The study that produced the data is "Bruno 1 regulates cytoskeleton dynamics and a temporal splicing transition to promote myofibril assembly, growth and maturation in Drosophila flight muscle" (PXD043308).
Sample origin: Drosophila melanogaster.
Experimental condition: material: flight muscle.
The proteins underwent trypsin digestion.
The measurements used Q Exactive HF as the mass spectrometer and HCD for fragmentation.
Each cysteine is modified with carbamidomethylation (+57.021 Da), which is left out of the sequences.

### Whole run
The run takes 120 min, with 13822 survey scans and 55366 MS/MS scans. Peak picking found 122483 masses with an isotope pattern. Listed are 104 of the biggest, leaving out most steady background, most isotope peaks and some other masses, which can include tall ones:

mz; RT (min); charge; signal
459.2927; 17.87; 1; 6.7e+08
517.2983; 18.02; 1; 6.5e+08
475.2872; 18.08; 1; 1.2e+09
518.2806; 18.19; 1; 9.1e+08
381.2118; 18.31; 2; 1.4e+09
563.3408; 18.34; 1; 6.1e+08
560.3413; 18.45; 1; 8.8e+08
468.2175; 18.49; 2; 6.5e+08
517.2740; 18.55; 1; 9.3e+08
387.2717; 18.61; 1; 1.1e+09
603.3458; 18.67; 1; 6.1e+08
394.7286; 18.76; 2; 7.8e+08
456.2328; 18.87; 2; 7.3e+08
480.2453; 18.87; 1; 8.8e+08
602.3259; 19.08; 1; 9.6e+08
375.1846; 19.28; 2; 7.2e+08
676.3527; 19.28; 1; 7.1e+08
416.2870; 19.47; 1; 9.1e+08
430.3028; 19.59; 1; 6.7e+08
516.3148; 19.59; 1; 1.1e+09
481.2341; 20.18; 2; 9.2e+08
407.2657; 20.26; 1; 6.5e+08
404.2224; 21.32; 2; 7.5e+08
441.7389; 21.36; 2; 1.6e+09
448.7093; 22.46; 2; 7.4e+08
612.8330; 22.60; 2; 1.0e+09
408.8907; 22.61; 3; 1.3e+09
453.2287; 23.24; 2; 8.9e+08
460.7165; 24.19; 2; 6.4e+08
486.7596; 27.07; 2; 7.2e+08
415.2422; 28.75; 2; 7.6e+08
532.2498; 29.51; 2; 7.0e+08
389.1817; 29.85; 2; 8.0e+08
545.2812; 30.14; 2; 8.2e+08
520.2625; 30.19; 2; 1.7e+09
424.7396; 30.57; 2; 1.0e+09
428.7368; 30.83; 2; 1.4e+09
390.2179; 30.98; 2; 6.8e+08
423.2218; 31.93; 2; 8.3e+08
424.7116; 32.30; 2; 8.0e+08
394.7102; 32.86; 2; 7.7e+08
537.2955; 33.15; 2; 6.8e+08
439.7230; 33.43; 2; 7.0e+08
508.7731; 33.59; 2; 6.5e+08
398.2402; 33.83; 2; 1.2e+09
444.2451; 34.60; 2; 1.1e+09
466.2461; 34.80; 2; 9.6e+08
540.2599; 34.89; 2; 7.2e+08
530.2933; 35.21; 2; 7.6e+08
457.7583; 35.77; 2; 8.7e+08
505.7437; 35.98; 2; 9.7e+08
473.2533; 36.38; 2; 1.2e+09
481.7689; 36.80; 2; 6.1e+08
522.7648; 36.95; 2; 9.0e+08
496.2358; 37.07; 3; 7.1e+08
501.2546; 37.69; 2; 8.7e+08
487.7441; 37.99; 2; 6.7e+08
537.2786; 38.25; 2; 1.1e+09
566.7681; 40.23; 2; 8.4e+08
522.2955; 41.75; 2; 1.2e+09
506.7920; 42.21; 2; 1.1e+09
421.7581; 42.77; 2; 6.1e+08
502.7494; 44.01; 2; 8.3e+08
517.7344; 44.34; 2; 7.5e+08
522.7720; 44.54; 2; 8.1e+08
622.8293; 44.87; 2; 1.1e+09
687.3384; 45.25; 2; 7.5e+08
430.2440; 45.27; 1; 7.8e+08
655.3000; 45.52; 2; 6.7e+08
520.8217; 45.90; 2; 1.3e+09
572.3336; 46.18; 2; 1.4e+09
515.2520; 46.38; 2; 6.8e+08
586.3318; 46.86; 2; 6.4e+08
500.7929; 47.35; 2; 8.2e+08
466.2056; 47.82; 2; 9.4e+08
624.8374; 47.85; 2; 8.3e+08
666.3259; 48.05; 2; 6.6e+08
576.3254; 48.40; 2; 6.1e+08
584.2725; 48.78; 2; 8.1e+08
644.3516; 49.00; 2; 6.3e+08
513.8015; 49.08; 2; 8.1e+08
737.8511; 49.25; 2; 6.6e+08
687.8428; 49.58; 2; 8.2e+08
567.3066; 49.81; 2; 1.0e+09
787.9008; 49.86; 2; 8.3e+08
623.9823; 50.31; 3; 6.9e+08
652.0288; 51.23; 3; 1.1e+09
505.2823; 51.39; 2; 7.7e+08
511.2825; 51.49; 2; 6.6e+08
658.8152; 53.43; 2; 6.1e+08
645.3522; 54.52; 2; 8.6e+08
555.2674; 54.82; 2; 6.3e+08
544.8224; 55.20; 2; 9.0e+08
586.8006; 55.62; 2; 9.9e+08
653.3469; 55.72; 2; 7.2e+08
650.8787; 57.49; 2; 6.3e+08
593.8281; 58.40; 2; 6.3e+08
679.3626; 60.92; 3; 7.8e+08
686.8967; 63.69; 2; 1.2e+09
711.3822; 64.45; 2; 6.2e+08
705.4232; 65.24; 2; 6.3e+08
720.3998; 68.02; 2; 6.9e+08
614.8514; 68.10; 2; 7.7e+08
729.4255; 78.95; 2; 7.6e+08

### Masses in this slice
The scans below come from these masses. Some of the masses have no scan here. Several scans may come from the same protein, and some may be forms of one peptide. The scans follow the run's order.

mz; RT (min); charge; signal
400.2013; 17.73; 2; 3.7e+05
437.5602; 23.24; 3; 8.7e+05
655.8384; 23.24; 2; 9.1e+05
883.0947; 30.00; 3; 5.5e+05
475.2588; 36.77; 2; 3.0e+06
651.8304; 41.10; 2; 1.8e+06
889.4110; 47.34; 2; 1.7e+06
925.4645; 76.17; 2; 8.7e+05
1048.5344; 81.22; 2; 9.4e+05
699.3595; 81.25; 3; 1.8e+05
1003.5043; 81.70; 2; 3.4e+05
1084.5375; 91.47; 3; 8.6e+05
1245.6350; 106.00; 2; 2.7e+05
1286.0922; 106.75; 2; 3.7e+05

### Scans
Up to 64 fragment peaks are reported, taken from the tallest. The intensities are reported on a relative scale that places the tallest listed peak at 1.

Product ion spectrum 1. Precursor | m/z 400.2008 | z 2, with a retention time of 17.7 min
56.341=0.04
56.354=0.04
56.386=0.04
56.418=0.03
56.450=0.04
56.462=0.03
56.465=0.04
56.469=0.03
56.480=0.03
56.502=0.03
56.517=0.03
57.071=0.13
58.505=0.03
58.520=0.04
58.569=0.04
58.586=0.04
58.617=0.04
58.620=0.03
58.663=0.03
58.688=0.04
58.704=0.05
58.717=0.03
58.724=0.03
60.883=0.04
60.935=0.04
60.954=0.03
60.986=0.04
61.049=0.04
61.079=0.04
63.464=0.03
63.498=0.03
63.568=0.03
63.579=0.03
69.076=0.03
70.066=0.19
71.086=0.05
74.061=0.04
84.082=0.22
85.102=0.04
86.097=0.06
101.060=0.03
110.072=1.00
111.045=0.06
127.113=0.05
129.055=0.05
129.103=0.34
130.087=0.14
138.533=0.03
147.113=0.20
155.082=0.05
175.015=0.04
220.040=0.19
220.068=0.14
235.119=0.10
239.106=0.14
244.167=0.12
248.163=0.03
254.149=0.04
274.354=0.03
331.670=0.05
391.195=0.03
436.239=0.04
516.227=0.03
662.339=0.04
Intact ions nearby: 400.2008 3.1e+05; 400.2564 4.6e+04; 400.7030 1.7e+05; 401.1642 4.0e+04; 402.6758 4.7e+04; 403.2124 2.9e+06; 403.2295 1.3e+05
Assigned peaks: 147.113: y(1)+ +K | 248.163: y(2)+ +T | 436.239: y(4)+ +ST | 662.339: y(6)+ +PE | 331.670: y(6)++ | 235.119: b(2)+ +HP | 129.103: y(1)-H2O+ | 130.087: y(1)-NH3+ | 391.195: p-H2O++ | 516.227: internal PESTT | 70.066: imm. P | 74.061: imm. T | 84.082: imm. K-NH3 | 110.072: imm. H
Possible peptides:
1. HPESTTK: 95%

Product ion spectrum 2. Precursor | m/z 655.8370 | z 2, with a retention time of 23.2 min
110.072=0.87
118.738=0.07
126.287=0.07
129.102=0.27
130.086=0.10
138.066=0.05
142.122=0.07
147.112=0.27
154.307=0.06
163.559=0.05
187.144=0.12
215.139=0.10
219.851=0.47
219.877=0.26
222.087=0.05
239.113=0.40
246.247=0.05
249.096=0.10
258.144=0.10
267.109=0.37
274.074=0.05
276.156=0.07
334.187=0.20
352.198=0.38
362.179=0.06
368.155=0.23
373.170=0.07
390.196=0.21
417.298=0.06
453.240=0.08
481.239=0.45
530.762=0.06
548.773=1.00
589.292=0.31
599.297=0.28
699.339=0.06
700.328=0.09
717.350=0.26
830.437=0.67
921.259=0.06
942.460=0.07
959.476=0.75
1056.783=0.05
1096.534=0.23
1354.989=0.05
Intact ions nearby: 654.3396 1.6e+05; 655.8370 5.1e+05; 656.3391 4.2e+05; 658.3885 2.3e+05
Assigned peaks: 147.112: y(1)+ +K | 276.156: y(2)+ +E | 390.196: y(3)+ +N | 589.292: y(5)+ +AQ | 717.350: y(6)+ +Q | 830.437: y(7)+ +I | 959.476: y(8)+ +E | 1096.534: y(9)+ +H | 548.773: y(9)++ | 599.297: y(10)++ +T | 215.139: b(2)+ +IT | 352.198: b(3)+ +H | 481.239: b(4)+ +E | 129.102: y(1)-H2O+ | 130.086: y(1)-NH3+ | 258.144: y(2)-H2O+ | 373.170: y(3)-NH3+ | 699.339: y(6)-H2O+ | 700.328: y(6)-NH3+ | 942.460: y(8)-NH3+ | 334.187: b(3)-H2O+ | 187.144: a(2)+ | 239.113: internal TH | 249.096: internal HE-H2O | 267.109: internal HE | 368.155: internal THE | 110.072: imm. H
Possible peptides:
1. ITHEIQAQNEK: 99%

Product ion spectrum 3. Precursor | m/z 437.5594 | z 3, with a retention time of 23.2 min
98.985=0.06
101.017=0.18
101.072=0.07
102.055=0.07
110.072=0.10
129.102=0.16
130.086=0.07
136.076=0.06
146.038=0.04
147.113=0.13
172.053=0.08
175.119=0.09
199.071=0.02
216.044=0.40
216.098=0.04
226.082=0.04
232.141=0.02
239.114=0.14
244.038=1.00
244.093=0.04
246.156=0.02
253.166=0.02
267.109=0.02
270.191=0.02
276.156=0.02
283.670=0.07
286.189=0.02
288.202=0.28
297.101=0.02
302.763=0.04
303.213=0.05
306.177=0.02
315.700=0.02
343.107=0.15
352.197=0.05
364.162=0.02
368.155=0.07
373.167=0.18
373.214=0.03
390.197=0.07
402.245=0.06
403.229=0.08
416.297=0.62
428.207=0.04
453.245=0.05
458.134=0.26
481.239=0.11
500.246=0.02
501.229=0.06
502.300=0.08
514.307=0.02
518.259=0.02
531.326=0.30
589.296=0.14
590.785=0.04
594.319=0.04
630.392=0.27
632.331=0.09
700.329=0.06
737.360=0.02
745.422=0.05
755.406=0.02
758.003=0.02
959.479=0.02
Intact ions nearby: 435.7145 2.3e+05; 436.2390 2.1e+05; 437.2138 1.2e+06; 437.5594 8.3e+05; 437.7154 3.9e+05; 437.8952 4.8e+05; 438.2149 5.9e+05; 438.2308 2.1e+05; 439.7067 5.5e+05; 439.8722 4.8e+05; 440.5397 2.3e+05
Same neutral mass as scan 2, at another charge and at about the same time. Recurring here: that scan's b(3)+, b(4)+, y(1)+, y(2)+, y(3)+, y(5)+ and y(8)+.
Assigned peaks: 147.113: y(1)+ +K | 276.156: y(2)+ +E | 390.197: y(3)+ +N | 518.259: y(4)+ +Q | 589.296: y(5)+ +A | 959.479: y(8)+ +EIQ | 352.197: b(3)+ +ITH | 481.239: b(4)+ +E | 594.319: b(5)+ +I | 129.102: y(1)-H2O+ | 130.086: y(1)-NH3+ | 373.167: y(3)-NH3+ | 500.246: y(4)-H2O+ | 501.229: y(4)-NH3+ | 700.329: y(6)-NH3+ | 590.785: y(10)-NH3++ | 453.245: a(4)+ | 101.072: imm. Q | 102.055: imm. E | 110.072: imm. H
Possible peptides:
1. ITHEIQAQNEK: 90%

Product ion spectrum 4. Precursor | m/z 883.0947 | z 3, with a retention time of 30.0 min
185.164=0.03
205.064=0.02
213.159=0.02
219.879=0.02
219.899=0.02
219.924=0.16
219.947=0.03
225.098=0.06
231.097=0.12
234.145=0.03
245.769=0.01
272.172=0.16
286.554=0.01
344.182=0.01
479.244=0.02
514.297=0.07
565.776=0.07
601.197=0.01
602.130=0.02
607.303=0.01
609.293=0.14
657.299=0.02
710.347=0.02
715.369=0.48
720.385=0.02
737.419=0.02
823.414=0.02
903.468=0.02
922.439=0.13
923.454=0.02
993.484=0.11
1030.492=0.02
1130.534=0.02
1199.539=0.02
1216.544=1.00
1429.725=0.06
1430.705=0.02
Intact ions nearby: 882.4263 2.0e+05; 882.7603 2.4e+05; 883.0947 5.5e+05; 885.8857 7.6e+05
Assigned peaks: no ion series assigned
Possible peptides: no reliable match

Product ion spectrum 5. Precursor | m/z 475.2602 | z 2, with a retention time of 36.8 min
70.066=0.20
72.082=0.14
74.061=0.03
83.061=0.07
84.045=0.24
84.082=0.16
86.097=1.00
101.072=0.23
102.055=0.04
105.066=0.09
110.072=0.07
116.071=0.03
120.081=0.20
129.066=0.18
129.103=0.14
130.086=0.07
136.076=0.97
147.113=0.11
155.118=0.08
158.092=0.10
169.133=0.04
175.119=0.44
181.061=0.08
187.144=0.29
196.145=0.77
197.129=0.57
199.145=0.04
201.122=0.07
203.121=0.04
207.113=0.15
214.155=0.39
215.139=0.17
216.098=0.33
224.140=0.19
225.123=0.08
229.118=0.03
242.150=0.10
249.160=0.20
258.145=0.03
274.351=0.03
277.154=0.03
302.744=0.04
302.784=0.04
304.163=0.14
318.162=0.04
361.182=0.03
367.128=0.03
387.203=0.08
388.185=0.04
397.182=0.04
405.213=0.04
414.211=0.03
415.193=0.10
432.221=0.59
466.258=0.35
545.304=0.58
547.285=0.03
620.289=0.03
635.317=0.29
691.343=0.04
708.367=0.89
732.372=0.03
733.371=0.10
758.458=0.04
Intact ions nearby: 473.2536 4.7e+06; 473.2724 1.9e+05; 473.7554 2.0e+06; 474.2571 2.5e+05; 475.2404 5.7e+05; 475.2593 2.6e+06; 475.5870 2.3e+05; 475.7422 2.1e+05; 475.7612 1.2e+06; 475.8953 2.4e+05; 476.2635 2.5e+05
Assigned peaks: 175.119: y(1)+ +R | 304.163: y(2)+ +E | 432.221: y(3)+ +Q | 545.304: y(4)+ +L | 708.367: y(5)+ +Y | 242.150: b(2)+ +QI | 405.213: b(3)+ +Y | 158.092: y(1)-NH3+ | 414.211: y(3)-H2O+ | 415.193: y(3)-NH3+ | 691.343: y(5)-NH3+ | 224.140: b(2)-H2O+ | 225.123: b(2)-NH3+ | 387.203: b(3)-H2O+ | 388.185: b(3)-NH3+ | 101.072: a(1)+ | 214.155: a(2)+ | 466.258: p-H2O++ | 249.160: internal IY-CO | 277.154: internal IY | 84.045: imm. E-H2O | 86.097: imm. L/I | 102.055: imm. E | 136.076: imm. Y
Possible peptides:
1. QIYLQER: 99%

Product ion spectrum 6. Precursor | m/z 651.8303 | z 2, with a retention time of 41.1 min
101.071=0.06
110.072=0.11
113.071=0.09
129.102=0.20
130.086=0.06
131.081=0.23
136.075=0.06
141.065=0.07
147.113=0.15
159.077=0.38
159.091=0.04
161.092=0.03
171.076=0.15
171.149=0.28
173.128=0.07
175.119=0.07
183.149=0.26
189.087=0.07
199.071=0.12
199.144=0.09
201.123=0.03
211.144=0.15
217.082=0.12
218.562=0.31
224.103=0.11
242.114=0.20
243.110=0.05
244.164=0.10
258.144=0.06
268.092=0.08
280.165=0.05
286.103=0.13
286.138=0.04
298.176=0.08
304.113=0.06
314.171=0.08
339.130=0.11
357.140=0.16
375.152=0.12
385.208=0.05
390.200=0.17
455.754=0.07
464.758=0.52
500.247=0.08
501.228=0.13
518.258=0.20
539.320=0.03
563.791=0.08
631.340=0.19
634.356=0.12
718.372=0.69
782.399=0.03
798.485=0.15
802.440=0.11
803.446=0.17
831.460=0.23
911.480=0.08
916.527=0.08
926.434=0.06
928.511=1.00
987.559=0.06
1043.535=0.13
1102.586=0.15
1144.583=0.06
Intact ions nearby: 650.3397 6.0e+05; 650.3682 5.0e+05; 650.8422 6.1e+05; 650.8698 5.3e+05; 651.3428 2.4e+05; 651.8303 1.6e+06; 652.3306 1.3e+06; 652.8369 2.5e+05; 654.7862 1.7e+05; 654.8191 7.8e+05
Assigned peaks: 147.113: y(1)+ +K | 390.200: y(3)+ +NE | 518.258: y(4)+ +Q | 631.340: y(5)+ +I | 718.372: y(6)+ +S | 831.460: y(7)+ +L | 928.511: y(8)+ +P | 464.758: y(8)++ | 1043.535: y(9)+ +D | 1144.583: y(10)+ +T | 159.077: b(2)+ +AS | 375.152: b(4)+ +TD | 129.102: y(1)-H2O+ | 130.086: y(1)-NH3+ | 258.144: y(2)-H2O+ | 500.247: y(4)-H2O+ | 501.228: y(4)-NH3+ | 911.480: y(8)-NH3+ | 455.754: y(8)-H2O++ | 563.791: y(10)-H2O++ | 141.065: b(2)-H2O+ | 242.114: b(3)-H2O+ | 357.140: b(4)-H2O+ | 131.081: a(2)+ | 161.092: internal ST-CO | 171.076: internal ST-H2O | 173.128: internal LS-CO | 183.149: internal PL-CO | 189.087: internal ST | 199.071: internal TD-H2O | 201.123: internal LS | 211.144: internal PL | 217.082: internal TD | 243.110: internal QN | 280.165: internal PLS-H2O | 286.103: internal STD-H2O | 298.176: internal PLS | 304.113: internal STD | 539.320: internal PLSIQ | 101.071: imm. Q
Possible peptides:
1. ASTDPLSIQNEK: 99%

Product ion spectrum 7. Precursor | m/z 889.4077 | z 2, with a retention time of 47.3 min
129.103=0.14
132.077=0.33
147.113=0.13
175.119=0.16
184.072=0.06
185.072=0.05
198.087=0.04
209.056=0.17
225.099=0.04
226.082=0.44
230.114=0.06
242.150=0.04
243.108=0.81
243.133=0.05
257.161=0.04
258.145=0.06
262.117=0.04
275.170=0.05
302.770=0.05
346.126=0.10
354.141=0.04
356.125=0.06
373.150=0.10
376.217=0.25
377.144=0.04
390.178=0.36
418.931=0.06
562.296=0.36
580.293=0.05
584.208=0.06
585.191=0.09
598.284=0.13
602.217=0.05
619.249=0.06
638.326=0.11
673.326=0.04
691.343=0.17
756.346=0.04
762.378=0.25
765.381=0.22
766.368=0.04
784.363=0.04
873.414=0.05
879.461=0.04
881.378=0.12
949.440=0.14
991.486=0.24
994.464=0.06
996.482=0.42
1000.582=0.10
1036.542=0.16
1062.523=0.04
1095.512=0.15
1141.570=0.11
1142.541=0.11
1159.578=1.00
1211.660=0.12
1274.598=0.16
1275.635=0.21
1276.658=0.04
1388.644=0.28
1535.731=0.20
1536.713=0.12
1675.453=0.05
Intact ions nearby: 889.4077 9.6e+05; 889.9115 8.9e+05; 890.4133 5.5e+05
Assigned peaks: 147.113: y(1)+ +K | 275.170: y(2)+ +Q | 376.217: y(3)+ +T | 562.296: y(4)+ +W | 691.343: y(5)+ +E | 762.378: y(6)+ +A | 991.486: y(8)+ +TQ | 1062.523: y(9)+ +A | 1159.578: y(10)+ +P | 580.293: y(10)++ | 1274.598: y(11)+ +D | 1388.644: y(12)+ +N | 1535.731: y(13)+ +F | 243.108: b(2)+ +NQ | 390.178: b(3)+ +F | 619.249: b(5)+ +ND | 129.103: y(1)-H2O+ | 257.161: y(2)-H2O+ | 258.145: y(2)-NH3+ | 673.326: y(5)-H2O+ | 873.414: y(7)-NH3+ | 1141.570: y(10)-H2O+ | 1142.541: y(10)-NH3+ | 225.099: b(2)-H2O+ | 226.082: b(2)-NH3+ | 373.150: b(3)-NH3+ | 602.217: b(5)-NH3+ | 230.114: internal TQ | 262.117: internal FN | 377.144: internal FND | 598.284: internal PATQAE
Possible peptides:
1. NQFNDPATQAEWTQK: 99%

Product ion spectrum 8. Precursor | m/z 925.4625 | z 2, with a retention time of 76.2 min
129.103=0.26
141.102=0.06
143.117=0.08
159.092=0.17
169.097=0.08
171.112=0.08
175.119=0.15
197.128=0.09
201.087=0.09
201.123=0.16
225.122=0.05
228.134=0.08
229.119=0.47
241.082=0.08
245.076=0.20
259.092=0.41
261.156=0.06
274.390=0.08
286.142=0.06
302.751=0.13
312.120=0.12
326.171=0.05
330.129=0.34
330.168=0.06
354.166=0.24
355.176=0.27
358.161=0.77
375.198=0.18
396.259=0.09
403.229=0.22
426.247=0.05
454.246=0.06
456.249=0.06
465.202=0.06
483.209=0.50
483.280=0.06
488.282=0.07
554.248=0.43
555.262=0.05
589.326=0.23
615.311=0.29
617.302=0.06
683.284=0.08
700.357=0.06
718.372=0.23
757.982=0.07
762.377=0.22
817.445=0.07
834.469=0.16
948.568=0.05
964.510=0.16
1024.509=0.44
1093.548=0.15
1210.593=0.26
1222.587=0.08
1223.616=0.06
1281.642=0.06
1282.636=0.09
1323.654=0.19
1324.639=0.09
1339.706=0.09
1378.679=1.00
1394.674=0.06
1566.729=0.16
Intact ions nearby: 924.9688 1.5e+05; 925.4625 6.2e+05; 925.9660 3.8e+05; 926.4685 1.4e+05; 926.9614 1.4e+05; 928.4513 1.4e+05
Assigned peaks: 261.156: y(2)+ +NK | 375.198: y(3)+ +N | 488.282: y(4)+ +L | 589.326: y(5)+ +T | 718.372: y(6)+ +E | 817.445: y(7)+ +V | 964.510: y(8)+ +F | 1093.548: y(9)+ +E | 1222.587: y(10)+ +E | 1323.654: y(11)+ +T | 1394.674: y(12)+ +A | 1566.729: y(14)+ +GD | 171.112: b(2)+ +GL | 456.249: b(5)+ +LGD | 129.103: y(1)-H2O+ | 700.357: y(6)-H2O+ | 143.117: a(2)+
Possible peptides:
1. GLLGDATEEFVETLNNK: 99%

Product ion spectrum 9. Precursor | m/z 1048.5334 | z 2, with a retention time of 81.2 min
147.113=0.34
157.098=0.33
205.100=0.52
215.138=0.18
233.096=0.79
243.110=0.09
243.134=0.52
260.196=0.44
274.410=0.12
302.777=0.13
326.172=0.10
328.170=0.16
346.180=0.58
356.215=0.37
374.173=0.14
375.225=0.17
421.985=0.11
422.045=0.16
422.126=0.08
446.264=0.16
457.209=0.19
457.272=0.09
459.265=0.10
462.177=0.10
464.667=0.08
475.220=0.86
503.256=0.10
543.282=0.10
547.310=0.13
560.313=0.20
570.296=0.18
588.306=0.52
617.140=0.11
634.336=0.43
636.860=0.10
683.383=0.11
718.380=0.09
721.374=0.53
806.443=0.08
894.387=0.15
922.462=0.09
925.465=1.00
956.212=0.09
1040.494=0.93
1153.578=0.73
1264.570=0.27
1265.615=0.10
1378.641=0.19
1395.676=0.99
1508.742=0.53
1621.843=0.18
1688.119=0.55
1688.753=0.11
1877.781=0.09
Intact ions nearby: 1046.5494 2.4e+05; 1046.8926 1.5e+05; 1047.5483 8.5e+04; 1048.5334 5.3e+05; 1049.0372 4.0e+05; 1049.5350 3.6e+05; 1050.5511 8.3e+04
Assigned peaks: 147.113: y(1)+ +K | 260.196: y(2)+ +I | 375.225: y(3)+ +D | 446.264: y(4)+ +A | 547.310: y(5)+ +T | 634.336: y(6)+ +S | 721.374: y(7)+ +S | 925.465: y(9)+ +GF | 1040.494: y(10)+ +D | 1153.578: y(11)+ +L | 1395.676: y(13)+ +NQ | 1508.742: y(14)+ +L | 1621.843: y(15)+ +L | 233.096: b(2)+ +TM | 346.180: b(3)+ +L | 475.220: b(4)+ +E | 588.306: b(5)+ +L | 1378.641: y(13)-NH3+ | 328.170: b(3)-H2O+ | 457.209: b(4)-H2O+ | 570.296: b(5)-H2O+ | 683.383: b(6)-H2O+ | 205.100: a(2)+ | 560.313: a(5)+ | 215.138: internal LE-CO | 243.110: internal NQ | 243.134: internal LE | 356.215: internal LEL | 374.173: internal MLE
Possible peptides:
1. TMLELLNQLDGFSSTADIK: 99%

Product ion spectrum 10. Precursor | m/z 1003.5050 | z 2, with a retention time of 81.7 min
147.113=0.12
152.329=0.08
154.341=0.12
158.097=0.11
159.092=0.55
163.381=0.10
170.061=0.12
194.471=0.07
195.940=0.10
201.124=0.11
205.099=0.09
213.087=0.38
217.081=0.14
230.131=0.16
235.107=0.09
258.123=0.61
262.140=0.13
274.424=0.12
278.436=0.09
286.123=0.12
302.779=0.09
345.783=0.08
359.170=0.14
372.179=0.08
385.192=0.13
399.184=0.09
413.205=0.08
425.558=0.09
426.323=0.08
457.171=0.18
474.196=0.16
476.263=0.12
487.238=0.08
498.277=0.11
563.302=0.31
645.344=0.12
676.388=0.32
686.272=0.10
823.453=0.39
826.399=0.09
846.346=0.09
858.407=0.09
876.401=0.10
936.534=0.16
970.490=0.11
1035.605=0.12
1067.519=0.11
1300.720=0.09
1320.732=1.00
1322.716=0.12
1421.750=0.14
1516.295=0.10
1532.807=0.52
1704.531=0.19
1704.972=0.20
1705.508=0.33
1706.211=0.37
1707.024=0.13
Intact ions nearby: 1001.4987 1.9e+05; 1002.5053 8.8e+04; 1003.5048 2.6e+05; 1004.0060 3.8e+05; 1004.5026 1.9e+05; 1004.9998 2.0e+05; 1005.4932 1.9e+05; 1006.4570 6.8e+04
Assigned peaks: 147.113: y(1)+ +K | 262.140: y(2)+ +D | 476.263: y(4)+ +TI | 563.302: y(5)+ +S | 676.388: y(6)+ +L | 823.453: y(7)+ +F | 936.534: y(8)+ +L | 1035.605: y(9)+ +V | 1320.732: y(12)+ +PGM | 1532.807: y(14)+ +PD | 258.123: b(2)+ +WA | 359.170: b(3)+ +T | 474.196: b(4)+ +D | 686.272: b(6)+ +PD | 230.131: a(2)+ | 201.124: internal LS | 213.087: internal DP | 217.081: internal TD | 286.123: internal PGM | 385.192: internal PGMV | 498.277: internal PGMVL | 645.344: internal PGMVLF | 159.092: imm. W
Possible peptides:
1. WATDPDPGMVLFLSTIDK: 99%

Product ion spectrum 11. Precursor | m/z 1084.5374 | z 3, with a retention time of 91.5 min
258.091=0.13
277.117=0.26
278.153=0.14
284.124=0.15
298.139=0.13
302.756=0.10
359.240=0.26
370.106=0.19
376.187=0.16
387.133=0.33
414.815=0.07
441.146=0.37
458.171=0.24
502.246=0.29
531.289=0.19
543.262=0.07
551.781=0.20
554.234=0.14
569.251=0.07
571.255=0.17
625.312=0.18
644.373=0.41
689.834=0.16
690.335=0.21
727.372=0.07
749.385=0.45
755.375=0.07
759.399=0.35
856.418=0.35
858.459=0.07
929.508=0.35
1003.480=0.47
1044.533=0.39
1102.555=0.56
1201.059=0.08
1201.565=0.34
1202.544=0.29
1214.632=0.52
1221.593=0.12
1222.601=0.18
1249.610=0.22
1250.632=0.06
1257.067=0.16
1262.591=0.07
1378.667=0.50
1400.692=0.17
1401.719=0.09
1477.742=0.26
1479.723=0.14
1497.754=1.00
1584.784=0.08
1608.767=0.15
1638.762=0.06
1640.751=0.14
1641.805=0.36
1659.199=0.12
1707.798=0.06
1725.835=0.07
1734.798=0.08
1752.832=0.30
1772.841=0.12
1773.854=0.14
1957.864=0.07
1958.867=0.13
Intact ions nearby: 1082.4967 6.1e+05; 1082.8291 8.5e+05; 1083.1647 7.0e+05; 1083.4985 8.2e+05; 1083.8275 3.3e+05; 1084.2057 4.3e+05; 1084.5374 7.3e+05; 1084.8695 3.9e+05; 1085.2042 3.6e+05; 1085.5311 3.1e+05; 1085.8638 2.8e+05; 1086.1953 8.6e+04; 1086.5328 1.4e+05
Assigned peaks: no ion series assigned
Possible peptides: unknown

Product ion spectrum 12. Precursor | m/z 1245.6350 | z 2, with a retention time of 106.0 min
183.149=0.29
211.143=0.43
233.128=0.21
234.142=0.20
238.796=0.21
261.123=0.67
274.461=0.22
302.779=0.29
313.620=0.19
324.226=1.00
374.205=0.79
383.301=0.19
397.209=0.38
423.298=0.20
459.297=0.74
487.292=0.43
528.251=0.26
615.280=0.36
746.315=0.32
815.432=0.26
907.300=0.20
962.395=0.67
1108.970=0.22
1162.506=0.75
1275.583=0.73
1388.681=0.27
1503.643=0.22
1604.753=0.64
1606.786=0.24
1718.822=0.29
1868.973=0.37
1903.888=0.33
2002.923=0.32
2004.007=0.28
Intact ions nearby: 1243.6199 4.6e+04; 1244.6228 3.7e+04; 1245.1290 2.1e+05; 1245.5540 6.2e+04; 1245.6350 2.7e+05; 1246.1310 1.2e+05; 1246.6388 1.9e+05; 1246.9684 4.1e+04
Assigned peaks: 234.142: y(2)+ +SK | 397.209: y(3)+ +Y | 528.251: y(4)+ +M | 615.280: y(5)+ +S | 746.315: y(6)+ +M | 962.395: y(8)+ +TD | 1162.506: y(10)+ +SI | 1275.583: y(11)+ +L | 1388.681: y(12)+ +I | 1604.753: y(14)+ +TD | 1903.888: y(17)+ +DAL | 261.123: b(2)+ +YP | 374.205: b(3)+ +L | 487.292: b(4)+ +L | 233.128: a(2)+ | 459.297: a(4)+ | 183.149: internal PL-CO | 211.143: internal PL | 324.226: internal PLL | 423.298: internal PLLV
Possible peptides:
1. YPLLVDALTDILSITDMSMYSK at M+1: 99%

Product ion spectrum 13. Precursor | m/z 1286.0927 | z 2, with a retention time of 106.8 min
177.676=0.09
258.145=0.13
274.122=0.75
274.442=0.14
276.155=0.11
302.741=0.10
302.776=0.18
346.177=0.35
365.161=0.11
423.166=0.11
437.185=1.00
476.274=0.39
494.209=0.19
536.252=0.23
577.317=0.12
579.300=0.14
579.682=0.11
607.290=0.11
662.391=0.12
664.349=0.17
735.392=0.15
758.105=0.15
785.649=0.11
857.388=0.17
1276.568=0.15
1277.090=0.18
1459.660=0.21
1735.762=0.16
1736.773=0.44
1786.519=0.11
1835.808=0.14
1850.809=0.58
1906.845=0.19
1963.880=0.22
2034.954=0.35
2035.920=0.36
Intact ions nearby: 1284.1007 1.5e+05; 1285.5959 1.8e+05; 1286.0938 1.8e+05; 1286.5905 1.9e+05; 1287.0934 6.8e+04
Assigned peaks: no ion series assigned
Possible peptides: unknown

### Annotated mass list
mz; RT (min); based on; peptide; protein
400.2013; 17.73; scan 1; HPESTTK; poe
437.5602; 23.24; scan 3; ITHEIQAQNEK; Rpt5
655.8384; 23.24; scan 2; ITHEIQAQNEK; Rpt5
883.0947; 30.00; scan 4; unknown; -
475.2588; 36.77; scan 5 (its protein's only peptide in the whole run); QIYLQER; COX assembly mitochondrial protein (Q9VJJ1) (rests on one peptide)
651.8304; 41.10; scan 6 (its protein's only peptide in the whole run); ASTDPLSIQNEK; mRF1 (rests on one peptide)
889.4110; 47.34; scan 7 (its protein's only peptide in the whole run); NQFNDPATQAEWTQK; zip (rests on one peptide)
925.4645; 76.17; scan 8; GLLGDATEEFVETLNNK; poe
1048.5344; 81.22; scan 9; TMLELLNQLDGFSSTADIK; Rpt5
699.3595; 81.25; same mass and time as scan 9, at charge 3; TMLELLNQLDGFSSTADIK; Rpt5
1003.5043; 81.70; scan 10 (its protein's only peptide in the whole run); WATDPDPGMVLFLSTIDK; dally (rests on one peptide)
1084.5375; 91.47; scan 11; unknown; -
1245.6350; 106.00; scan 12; YPLLVDALTDILSITDMSMYSK at M+1; poe
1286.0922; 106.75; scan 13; unknown; -

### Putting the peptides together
- Scans 1, 8 and 12: 3 peptides of Protein purity of essence (poe, Q9VLT5). These scans cover residues 142-148, 973-994 and 4573-4589 of its 5322 residues.
- Scans 2, 3 and 9: 2 peptides of 26S proteasome regulatory complex subunit p50 (Rpt5, Q9V3V6). These scans cover residues 51-61 and 298-316 of its 428 residues.